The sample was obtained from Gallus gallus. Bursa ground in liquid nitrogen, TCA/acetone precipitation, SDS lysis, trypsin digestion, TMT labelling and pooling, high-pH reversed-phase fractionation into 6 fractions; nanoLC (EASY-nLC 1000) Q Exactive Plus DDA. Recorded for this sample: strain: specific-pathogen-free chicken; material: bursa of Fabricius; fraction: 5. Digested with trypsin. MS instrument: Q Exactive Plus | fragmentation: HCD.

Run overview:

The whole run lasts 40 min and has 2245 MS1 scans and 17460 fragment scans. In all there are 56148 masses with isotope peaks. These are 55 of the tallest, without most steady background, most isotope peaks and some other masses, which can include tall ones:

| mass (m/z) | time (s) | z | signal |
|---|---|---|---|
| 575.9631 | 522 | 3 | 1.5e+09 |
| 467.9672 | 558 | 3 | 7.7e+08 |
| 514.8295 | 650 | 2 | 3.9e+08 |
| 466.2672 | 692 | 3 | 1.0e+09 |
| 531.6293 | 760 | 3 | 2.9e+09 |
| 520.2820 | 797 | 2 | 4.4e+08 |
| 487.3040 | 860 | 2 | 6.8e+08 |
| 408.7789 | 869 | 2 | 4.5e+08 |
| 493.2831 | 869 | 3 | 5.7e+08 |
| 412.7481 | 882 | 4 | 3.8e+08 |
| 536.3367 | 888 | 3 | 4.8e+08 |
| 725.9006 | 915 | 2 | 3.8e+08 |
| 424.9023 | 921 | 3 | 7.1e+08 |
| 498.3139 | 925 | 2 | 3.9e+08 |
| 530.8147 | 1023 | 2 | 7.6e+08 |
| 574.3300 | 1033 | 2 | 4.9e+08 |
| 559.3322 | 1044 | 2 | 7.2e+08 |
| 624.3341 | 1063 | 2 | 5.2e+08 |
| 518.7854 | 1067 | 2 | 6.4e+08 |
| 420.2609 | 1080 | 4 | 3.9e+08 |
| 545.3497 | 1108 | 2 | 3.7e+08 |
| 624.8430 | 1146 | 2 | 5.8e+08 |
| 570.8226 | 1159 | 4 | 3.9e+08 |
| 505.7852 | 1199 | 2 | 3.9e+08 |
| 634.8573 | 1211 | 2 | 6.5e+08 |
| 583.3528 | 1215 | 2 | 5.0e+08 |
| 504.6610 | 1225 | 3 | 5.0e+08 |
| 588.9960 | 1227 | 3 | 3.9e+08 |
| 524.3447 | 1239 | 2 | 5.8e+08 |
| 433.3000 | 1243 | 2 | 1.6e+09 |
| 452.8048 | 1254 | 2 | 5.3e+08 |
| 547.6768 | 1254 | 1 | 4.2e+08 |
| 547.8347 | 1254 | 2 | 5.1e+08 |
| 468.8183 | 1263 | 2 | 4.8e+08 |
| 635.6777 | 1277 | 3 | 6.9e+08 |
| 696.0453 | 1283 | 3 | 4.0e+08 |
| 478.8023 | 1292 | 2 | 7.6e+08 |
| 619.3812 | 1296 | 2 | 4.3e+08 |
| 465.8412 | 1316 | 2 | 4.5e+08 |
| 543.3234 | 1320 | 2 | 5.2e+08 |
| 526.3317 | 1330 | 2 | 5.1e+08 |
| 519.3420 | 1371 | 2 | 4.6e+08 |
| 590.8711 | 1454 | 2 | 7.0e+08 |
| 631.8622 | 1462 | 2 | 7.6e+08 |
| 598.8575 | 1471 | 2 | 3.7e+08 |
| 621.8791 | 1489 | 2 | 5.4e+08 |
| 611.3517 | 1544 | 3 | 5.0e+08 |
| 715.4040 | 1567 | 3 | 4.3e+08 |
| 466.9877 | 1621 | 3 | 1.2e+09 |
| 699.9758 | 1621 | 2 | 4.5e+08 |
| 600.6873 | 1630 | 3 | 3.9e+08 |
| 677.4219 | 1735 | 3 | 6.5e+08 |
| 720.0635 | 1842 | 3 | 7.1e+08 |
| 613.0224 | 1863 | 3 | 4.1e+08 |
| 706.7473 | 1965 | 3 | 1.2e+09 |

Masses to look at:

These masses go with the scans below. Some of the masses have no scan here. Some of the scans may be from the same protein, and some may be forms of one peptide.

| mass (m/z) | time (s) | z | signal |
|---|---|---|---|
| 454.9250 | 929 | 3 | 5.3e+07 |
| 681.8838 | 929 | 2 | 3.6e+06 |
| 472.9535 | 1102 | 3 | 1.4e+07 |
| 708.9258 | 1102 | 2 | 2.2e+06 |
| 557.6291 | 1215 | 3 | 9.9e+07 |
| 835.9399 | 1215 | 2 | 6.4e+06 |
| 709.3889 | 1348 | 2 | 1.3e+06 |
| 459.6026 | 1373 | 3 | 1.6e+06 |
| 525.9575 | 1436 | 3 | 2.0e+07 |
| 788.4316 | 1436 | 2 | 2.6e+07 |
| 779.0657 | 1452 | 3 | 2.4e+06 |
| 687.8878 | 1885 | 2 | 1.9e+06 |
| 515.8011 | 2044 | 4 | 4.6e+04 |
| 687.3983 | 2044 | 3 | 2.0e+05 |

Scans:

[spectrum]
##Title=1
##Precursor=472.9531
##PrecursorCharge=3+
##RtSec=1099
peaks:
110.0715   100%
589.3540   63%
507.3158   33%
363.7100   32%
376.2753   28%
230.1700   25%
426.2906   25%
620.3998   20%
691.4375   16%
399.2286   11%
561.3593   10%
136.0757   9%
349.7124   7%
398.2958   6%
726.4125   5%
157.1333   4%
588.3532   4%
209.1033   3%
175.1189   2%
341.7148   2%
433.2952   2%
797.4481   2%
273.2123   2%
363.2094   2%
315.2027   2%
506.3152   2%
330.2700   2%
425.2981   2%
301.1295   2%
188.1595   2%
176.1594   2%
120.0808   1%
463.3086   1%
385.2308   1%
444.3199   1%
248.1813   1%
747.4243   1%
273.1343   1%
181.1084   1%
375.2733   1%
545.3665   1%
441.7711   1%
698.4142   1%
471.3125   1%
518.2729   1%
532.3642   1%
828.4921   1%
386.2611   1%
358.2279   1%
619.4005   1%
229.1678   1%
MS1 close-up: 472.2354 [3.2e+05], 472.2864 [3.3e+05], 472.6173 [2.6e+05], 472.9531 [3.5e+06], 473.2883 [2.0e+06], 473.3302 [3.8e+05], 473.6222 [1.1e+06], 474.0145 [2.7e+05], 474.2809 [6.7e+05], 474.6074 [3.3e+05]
Labelled peaks: imm(H) at 110.0715 | b3 at 589.3540 | y2 at 507.3158 | b4++ at 363.7100 | y1 at 376.2753 | whole tag at 230.1700 | b2 at 426.2906 | y3 at 620.3998 | y4 at 691.4375 | b5++ at 399.2286 | a3 at 561.3593 | imm(Y) at 136.0757 | a2 at 398.2958 | b4 at 726.4125 | int(HA) at 209.1033 | b5 at 797.4481 | int(YH) at 301.1295 | int(YH-CO) at 273.1343 | int(HA-CO) at 181.1084 | a4 at 698.4142 | y5 at 828.4921
Sequences that fit:
1) (tmt)-PVYHAIMK(tmt) | high
Protein: Activating signal cointegrator 1 complex subunit 3 (SNRNP200, A0A8V0Z655)

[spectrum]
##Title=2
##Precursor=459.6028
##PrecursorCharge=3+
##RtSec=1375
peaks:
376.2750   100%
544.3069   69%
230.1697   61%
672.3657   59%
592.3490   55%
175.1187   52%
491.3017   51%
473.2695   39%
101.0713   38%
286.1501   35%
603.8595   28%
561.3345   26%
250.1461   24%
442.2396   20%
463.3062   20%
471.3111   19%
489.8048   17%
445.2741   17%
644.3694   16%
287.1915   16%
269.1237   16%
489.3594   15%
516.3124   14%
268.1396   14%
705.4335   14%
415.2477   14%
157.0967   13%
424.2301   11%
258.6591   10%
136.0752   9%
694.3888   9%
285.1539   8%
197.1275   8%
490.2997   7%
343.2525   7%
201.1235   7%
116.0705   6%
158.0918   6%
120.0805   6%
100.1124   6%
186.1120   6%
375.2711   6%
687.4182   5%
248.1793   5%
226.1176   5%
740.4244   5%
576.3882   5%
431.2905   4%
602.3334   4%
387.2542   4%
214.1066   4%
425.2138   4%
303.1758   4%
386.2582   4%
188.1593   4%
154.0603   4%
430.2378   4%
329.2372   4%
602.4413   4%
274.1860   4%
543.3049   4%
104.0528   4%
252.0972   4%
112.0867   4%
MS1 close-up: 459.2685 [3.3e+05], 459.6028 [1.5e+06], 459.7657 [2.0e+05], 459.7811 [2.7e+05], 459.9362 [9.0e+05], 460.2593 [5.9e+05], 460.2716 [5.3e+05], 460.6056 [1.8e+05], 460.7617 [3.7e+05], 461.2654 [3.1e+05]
Labelled peaks: y1 at 376.2750 | b3 at 544.3069 | whole tag at 230.1697 | b4 at 672.3657 | y3 at 592.3490 | y2 at 491.3017 | b2 at 473.2695 | imm(Q) at 101.0713 | a2 at 445.2741 | a4 at 644.3694 | b1 at 287.1915 | a3 at 516.3124 | y4 at 705.4335 | y4-H2O at 687.4182
Sequences that fit:
1) (tmt)-GWAQLTDK(tmt) | high
Protein: Activating signal cointegrator 1 complex subunit 3 (SNRNP200, A0A8V0Z655)

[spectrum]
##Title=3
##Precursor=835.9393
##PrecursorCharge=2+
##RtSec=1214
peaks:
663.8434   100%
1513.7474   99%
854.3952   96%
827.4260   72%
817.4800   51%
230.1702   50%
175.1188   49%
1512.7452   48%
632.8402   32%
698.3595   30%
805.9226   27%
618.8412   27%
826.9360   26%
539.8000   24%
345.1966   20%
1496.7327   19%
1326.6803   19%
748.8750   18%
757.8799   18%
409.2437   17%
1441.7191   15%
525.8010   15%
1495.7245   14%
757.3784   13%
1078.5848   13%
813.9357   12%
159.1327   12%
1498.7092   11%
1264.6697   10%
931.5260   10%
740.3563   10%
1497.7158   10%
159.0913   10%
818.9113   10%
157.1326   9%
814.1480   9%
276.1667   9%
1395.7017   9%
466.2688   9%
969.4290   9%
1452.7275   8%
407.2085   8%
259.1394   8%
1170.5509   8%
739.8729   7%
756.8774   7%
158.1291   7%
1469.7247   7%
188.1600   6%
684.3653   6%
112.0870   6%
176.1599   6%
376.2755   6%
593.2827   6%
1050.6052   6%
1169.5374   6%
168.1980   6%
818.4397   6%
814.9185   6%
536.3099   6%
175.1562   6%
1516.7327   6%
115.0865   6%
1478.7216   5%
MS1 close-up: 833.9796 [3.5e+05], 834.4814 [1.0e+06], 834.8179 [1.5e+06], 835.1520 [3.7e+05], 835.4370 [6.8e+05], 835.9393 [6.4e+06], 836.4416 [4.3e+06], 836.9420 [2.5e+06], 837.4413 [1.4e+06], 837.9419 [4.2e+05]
Labelled peaks: y8++ at 663.8434 | y6 at 854.3952 | precursor-NH3++ at 827.4260 | b3 at 817.4800 | whole tag at 230.1702 | y1 at 175.1188 | b6++ at 632.8402 | b7++ at 698.3595 | precursor-H2O++ at 826.9360 | b5++ at 539.8000 | b1 at 345.1966 | y8 at 1326.6803 | b8++ at 748.8750 | b5 at 1078.5848 | b6 at 1264.6697 | b4 at 931.5260 | y5 at 740.3563 | imm(W) at 159.0913 | y2 at 276.1667 | b7 at 1395.7017 | b4++ at 466.2688 | y7 at 969.4290 | y3 at 407.2085 | y2-NH3 at 259.1394 | b8-H2O++ at 739.8729 | imm(R-NH3) at 112.0870 | y4 at 593.2827
Sequences that fit:
1) (tmt)-DK(tmt)DNFWMTR | high
Protein: Actin-related protein 2 (ACTR2, P53488)

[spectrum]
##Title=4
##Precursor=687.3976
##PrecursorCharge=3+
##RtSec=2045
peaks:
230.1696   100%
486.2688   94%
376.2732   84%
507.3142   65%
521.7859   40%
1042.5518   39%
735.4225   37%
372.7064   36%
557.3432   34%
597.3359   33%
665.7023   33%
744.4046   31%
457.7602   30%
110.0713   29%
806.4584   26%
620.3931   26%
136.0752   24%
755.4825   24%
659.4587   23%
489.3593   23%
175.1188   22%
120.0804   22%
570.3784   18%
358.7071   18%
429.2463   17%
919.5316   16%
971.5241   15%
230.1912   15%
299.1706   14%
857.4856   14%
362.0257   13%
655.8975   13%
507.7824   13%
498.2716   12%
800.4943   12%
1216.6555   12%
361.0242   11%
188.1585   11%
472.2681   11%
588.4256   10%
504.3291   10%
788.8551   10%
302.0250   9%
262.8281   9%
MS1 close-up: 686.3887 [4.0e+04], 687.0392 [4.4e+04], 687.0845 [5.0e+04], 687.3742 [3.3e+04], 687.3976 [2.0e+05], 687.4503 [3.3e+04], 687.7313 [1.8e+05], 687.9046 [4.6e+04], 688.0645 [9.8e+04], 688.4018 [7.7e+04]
Labelled peaks: whole tag at 230.1696 | b7++ at 486.2688 | y1 at 376.2732 | y2 at 507.3142 | b8++ at 521.7859 | b8 at 1042.5518 | y4 at 735.4225 | b4++ at 372.7064 | b3 at 597.3359 | b4 at 744.4046 | b6++ at 457.7602 | imm(H) at 110.0713 | y5 at 806.4584 | y3 at 620.3931 | imm(F) at 120.0804 | b5++ at 429.2463 | y6 at 919.5316 | b7 at 971.5241 | b3++ at 299.1706 | b5 at 857.4856 | b2 at 498.2716
Sequences that fit:
1) (tmt)-HMVFLGGAVLADIMK(tmt) | high
Protein: Actin-related protein 2 (ACTR2, P53488)

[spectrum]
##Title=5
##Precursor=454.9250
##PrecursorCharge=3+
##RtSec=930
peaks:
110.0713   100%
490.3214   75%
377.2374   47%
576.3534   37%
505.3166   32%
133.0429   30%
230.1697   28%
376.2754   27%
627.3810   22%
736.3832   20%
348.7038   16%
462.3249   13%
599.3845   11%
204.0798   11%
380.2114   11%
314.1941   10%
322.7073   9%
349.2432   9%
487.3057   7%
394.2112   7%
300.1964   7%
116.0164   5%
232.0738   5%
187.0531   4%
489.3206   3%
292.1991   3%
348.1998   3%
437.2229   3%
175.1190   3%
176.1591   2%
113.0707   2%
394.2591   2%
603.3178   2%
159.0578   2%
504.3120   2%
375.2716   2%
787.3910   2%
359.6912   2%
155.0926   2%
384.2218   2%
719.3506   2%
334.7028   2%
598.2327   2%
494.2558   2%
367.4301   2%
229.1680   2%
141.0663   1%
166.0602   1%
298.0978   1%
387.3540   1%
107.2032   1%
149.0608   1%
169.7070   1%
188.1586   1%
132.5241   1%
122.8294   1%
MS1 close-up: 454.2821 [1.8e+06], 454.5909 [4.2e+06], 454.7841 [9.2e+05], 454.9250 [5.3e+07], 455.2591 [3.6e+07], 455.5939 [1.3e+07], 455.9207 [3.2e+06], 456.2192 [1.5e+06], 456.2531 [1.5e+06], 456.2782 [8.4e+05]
Labelled peaks: imm(H) at 110.0713 | b2 at 490.3214 | b1 at 377.2374 | y3 at 576.3534 | y2 at 505.3166 | imm(C(cam)) at 133.0429 | whole tag at 230.1697 | y1 at 376.2754 | b3 at 627.3810 | y4 at 736.3832 | a2 at 462.3249 | a3 at 599.3845 | int(C(cam)A-CO) at 204.0798 | b3++ at 314.1941 | a1 at 349.2432 | y2-H2O at 487.3057 | b4++ at 394.2112 | int(C(cam)A) at 232.0738 | y5++ at 437.2229 | y4-H2O++ at 359.6912 | y4-NH3 at 719.3506 | int(HC(cam)) at 298.0978
Sequences that fit:
1) (tmt)-FLHC(cam)AEK(tmt) | high
Protein: Activating signal cointegrator 1 complex subunit 3 (SNRNP200, A0A8V0Z655)

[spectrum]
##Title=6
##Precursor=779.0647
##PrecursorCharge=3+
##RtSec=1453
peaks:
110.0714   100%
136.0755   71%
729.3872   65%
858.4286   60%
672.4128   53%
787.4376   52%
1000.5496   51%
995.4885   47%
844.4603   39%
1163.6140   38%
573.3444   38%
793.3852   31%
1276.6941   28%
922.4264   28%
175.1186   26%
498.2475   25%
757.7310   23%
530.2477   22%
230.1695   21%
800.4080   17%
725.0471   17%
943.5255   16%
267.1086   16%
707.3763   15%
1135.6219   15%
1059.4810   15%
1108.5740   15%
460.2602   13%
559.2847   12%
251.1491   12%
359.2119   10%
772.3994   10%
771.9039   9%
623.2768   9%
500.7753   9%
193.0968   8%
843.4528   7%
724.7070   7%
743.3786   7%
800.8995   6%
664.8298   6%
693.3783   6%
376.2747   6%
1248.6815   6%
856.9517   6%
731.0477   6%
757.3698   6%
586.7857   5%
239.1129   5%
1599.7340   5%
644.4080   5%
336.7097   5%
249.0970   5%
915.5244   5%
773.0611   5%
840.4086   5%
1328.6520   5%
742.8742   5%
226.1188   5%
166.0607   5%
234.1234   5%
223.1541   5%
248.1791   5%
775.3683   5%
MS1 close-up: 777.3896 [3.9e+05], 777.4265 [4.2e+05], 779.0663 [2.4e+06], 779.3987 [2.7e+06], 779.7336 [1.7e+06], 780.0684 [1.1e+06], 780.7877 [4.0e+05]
Labelled peaks: imm(H) at 110.0714 | imm(Y) at 136.0755 | y7-CH4SO at 729.3872 | y8-CH4SO at 858.4286 | b4 at 672.4128 | b5 at 787.4376 | b8 at 1000.5496 | y9-CH4SO at 995.4885 | b6 at 844.4603 | b9 at 1163.6140 | b3 at 573.3444 | y7 at 793.3852 | b10 at 1276.6941 | y8 at 922.4264 | y1 at 175.1186 | y9-CH4SO++ at 498.2475 | precursor-CH4SO+++ at 757.7310 | y9++ at 530.2477 | whole tag at 230.1695 | b13++ at 800.4080 | b7 at 943.5255 | int(HE) at 267.1086 | b11++ at 707.3763 | a9 at 1135.6219 | y9 at 1059.4810 | y10-CH4SO at 1108.5740 | b2 at 460.2602 | y5-CH4SO at 559.2847 | int(LH) at 251.1491 | b1 at 359.2119 | b12++ isotope at 772.3994 | b12++ at 771.9039 | y5 at 623.2768 | b14++ at 856.9517 | y10++ at 586.7857 | int(HE-CO) at 239.1129 | int(HE-H2O) at 249.0970 | precursor-H2O+++ at 773.0611 | y12-CH4SO at 1328.6520 | int(LH-CO) at 223.1541 | y7-H2O at 775.3683
Sequences that fit:
1) (tmt)-ETLVN(deam)GVGYLHEGLTAM(ox)ER | high
Protein: Activating signal cointegrator 1 complex subunit 3 (SNRNP200, A0A8V0Z655)

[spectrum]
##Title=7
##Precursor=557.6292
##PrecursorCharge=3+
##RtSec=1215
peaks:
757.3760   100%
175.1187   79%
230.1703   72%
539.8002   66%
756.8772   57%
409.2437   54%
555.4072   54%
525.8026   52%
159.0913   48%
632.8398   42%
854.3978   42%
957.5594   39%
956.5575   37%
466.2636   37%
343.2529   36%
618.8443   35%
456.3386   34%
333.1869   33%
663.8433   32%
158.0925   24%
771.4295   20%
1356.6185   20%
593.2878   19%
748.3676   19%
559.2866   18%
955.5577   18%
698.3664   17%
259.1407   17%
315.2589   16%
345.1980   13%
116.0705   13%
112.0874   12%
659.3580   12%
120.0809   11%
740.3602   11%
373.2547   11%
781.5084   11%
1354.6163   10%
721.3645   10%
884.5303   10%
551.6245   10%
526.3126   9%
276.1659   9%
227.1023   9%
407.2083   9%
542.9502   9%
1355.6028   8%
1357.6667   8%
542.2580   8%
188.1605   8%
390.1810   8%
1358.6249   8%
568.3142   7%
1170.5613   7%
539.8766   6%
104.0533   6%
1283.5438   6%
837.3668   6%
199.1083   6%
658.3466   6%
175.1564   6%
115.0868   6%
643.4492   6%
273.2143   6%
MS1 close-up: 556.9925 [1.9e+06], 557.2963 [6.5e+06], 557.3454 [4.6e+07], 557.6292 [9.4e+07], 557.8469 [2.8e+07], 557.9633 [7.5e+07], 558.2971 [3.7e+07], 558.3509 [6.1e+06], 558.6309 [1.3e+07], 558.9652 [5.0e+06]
The same neutral mass as scan 3, at another charge and at about the same time. The peaks in common include scan 3's b7++, y1, y2, y3, y4, y5, y6 and y8++.
Labelled peaks: y1 at 175.1187 | whole tag at 230.1703 | b5++ at 539.8002 | b3++ at 409.2437 | imm(W) at 159.0913 | b6++ at 632.8398 | y6 at 854.3978 | b4++ at 466.2636 | y8++ at 663.8433 | y1-NH3 at 158.0925 | y4 at 593.2878 | b7++ at 698.3664 | y2-NH3 at 259.1407 | b1 at 345.1980 | imm(R-NH3) at 112.0874 | imm(F) at 120.0809 | y5 at 740.3602 | precursor-H2O+++ at 551.6245 | y2 at 276.1659 | y3 at 407.2083 | y3-NH3 at 390.1810 | imm(M) at 104.0533 | y6-NH3 at 837.3668
Sequences that fit:
1) (tmt)-DK(tmt)DNFWMTR | high
Protein: Actin-related protein 2 (ACTR2, P53488)

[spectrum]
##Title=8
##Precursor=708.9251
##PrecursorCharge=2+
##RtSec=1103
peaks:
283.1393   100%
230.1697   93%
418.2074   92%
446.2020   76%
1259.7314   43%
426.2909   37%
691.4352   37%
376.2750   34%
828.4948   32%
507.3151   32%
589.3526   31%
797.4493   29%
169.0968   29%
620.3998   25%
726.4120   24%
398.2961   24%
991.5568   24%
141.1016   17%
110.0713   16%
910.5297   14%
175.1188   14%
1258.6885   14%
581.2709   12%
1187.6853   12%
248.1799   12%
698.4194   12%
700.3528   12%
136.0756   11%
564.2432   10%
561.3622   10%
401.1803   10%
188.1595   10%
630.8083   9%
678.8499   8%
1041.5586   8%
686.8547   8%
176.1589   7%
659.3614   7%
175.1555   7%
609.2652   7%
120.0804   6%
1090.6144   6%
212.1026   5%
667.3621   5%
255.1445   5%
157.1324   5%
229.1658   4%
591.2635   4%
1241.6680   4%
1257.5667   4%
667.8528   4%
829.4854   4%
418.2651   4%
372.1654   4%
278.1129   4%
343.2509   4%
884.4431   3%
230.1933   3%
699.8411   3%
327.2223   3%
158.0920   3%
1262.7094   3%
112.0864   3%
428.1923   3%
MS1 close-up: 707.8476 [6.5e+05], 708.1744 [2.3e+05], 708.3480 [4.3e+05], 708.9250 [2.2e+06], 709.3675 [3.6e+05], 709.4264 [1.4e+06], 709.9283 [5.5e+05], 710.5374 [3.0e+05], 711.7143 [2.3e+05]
Same neutral mass as scan 1, in a different charge state and at about the same time. The peaks in common include scan 1's b3, b4, b5, y1, y2, y3, y4 and y5.
Labelled peaks: whole tag at 230.1697 | b2 at 426.2909 | y4 at 691.4352 | y1 at 376.2750 | y5 at 828.4948 | y2 at 507.3151 | b3 at 589.3526 | b5 at 797.4493 | y3 at 620.3998 | b4 at 726.4120 | a2 at 398.2961 | y6 at 991.5568 | imm(H) at 110.0713 | b6 at 910.5297 | a4 at 698.4194 | imm(Y) at 136.0756 | a3 at 561.3622 | int(YHA) at 372.1654 | b1 at 327.2223
Sequences that fit:
1) (tmt)-PVYHAIMK(tmt) | high
Protein: Activating signal cointegrator 1 complex subunit 3 (SNRNP200, A0A8V0Z655)

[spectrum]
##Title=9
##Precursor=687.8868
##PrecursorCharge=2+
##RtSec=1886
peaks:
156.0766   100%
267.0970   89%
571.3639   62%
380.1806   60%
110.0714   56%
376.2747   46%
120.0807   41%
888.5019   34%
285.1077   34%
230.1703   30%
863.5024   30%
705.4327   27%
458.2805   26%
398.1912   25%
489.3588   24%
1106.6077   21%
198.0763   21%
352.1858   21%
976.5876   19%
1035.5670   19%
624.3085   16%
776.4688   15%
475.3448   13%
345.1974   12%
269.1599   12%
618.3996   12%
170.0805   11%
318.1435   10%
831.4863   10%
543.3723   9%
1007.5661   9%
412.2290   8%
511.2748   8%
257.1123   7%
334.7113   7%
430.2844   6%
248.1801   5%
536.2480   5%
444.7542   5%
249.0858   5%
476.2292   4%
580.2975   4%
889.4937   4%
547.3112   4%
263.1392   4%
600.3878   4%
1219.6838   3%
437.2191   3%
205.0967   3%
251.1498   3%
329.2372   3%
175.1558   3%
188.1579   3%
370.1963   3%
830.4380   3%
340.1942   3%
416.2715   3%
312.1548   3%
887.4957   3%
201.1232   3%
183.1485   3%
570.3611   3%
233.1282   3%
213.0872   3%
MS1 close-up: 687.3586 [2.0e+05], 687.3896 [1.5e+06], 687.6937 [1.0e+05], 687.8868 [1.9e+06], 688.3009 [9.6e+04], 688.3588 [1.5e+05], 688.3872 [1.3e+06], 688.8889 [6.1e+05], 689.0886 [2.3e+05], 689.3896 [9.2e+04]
Labelled peaks: y1 at 156.0766 | b3 at 571.3639 | imm(H) at 110.0714 | imm(F) at 120.0807 | b6 at 888.5019 | whole tag at 230.1703 | b2 at 458.2805 | b8 at 1106.6077 | b7 at 1035.5670 | b1 at 345.1974 | y2 at 269.1599 | int(PYG) at 318.1435 | b5 at 831.4863 | a3 at 543.3723 | a2 at 430.2844 | int(PYGFA) at 536.2480 | b9 at 1219.6838 | y2-H2O at 251.1498 | y3 at 340.1942
Sequences that fit:
1) (tmt)-DLLPYGFAIH | high
Protein: Activating signal cointegrator 1 complex subunit 3 (SNRNP200, A0A8V0Z655)

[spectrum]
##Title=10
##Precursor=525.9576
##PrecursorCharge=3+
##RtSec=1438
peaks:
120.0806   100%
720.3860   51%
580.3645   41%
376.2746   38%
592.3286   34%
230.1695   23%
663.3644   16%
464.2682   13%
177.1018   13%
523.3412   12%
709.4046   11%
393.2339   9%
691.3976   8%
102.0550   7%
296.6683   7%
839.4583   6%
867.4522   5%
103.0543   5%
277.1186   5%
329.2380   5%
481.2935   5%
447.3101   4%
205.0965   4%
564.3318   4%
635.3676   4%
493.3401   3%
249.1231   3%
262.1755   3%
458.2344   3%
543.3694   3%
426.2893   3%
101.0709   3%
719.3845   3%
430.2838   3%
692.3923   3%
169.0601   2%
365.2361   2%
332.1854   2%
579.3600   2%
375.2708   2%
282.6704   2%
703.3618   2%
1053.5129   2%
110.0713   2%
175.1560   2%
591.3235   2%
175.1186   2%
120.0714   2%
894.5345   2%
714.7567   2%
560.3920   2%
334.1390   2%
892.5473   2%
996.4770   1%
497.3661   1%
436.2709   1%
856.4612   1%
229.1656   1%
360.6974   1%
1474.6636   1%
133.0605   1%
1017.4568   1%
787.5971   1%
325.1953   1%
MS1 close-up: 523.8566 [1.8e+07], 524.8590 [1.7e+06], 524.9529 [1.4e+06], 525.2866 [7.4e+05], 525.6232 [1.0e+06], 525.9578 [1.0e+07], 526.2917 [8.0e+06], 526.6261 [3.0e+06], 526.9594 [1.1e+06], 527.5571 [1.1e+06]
Labelled peaks: imm(F) at 120.0806 | b5 at 720.3860 | y3 at 580.3645 | y1 at 376.2746 | b3 at 592.3286 | whole tag at 230.1695 | b4 at 663.3644 | b2 at 464.2682 | int(GF-CO) at 177.1018 | y2 at 523.3412 | y4 at 709.4046 | b1 at 393.2339 | y4-H2O at 691.3976 | imm(E) at 102.0550 | y5-NH3 at 839.4583 | b6 at 867.4522 | int(FE) at 277.1186 | int(GF) at 205.0965 | a3 at 564.3318 | a4 at 635.3676 | int(FE-CO) at 249.1231 | y2++ at 262.1755 | imm(Q) at 101.0709 | a5 at 692.3923 | a1 at 365.2361 | b5-NH3 at 703.3618 | b8 at 1053.5129 | int(GFE) at 334.1390 | a2 at 436.2709
Sequences that fit:
1) (tmt)-YAQAGFEGFK(tmt) | high
Protein: Activating signal cointegrator 1 complex subunit 3 (SNRNP200, A0A8V0Z655)

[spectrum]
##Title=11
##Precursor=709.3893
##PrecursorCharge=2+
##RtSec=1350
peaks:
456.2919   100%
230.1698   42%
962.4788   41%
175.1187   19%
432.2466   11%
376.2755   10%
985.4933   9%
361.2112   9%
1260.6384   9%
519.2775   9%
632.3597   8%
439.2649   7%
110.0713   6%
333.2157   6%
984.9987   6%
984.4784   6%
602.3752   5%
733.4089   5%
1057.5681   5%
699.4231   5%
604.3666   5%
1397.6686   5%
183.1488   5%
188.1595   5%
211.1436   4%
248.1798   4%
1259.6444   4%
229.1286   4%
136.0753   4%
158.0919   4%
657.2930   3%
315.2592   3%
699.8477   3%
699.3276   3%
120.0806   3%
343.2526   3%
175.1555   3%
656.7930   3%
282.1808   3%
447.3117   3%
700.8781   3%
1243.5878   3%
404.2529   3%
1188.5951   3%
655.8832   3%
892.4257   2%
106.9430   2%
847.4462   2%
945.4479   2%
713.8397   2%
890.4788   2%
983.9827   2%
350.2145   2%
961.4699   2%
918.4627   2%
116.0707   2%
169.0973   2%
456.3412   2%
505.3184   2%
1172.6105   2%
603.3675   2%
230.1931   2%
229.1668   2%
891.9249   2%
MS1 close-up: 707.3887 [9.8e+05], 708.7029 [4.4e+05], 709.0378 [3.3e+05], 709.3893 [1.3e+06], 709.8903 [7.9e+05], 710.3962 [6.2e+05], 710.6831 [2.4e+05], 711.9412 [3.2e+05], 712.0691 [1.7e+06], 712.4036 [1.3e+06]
Labelled peaks: y4 at 456.2919 | whole tag at 230.1698 | b7 at 962.4788 | y1 at 175.1187 | b2 at 432.2466 | b1 at 361.2112 | b3 at 519.2775 | b4 at 632.3597 | y4-NH3 at 439.2649 | a1 at 333.2157 | b5 at 733.4089 | y10 at 1057.5681 | a4 at 604.3666 | int(PL-CO) at 183.1488 | int(PL) at 211.1436 | y2-NH3 at 229.1286 | y1-NH3 at 158.0919 | int(PLA) at 282.1808 | precursor-NH3++ at 700.8781 | a2 at 404.2529 | b6 at 847.4462 | b7-NH3 at 945.4479 | b9 at 1172.6105
Sequences that fit:
1) (tmt)-MASLTNDPLAR | high
Protein: Arginine-glutamic acid dipeptide repeats protein (RERE, A0A8V0Z1Z4)

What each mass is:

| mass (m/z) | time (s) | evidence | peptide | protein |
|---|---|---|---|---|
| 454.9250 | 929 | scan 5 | (tmt)-FLHC(cam)AEK(tmt) | SNRNP200 |
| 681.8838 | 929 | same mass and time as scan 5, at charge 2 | (tmt)-FLHC(cam)AEK(tmt) | SNRNP200 |
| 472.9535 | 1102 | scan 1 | (tmt)-PVYHAIMK(tmt) | SNRNP200 |
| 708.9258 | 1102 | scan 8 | (tmt)-PVYHAIMK(tmt) | SNRNP200 |
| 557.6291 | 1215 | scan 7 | (tmt)-DK(tmt)DNFWMTR | ACTR2 |
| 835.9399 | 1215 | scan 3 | (tmt)-DK(tmt)DNFWMTR | ACTR2 |
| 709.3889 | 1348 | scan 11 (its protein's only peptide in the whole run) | (tmt)-MASLTNDPLAR | RERE (rests on one peptide) |
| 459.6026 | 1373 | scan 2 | (tmt)-GWAQLTDK(tmt) | SNRNP200 |
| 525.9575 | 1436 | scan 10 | (tmt)-YAQAGFEGFK(tmt) | SNRNP200 |
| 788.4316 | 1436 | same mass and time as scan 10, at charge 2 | (tmt)-YAQAGFEGFK(tmt) | SNRNP200 |
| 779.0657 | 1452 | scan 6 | (tmt)-ETLVN(deam)GVGYLHEGLTAM(ox)ER | SNRNP200 |
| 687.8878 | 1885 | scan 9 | (tmt)-DLLPYGFAIH | SNRNP200 |
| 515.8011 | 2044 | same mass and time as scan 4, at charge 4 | (tmt)-HMVFLGGAVLADIMK(tmt) | ACTR2 |
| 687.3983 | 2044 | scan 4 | (tmt)-HMVFLGGAVLADIMK(tmt) | ACTR2 |

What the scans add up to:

- Scans 1, 2, 5, 6, 8, 9 and 10: 6 peptides of Activating signal cointegrator 1 complex subunit 3 (SNRNP200, A0A8V0Z655). These scans cover residues 470-479, 776-785, 1103-1110, 1545-1552, 1589-1595 and 1611-1629 of its 2109 residues.
- Scans 3, 4 and 7: 2 peptides of Actin-related protein 2 (ACTR2, P53488). These scans cover residues 352-375 of its 394 residues.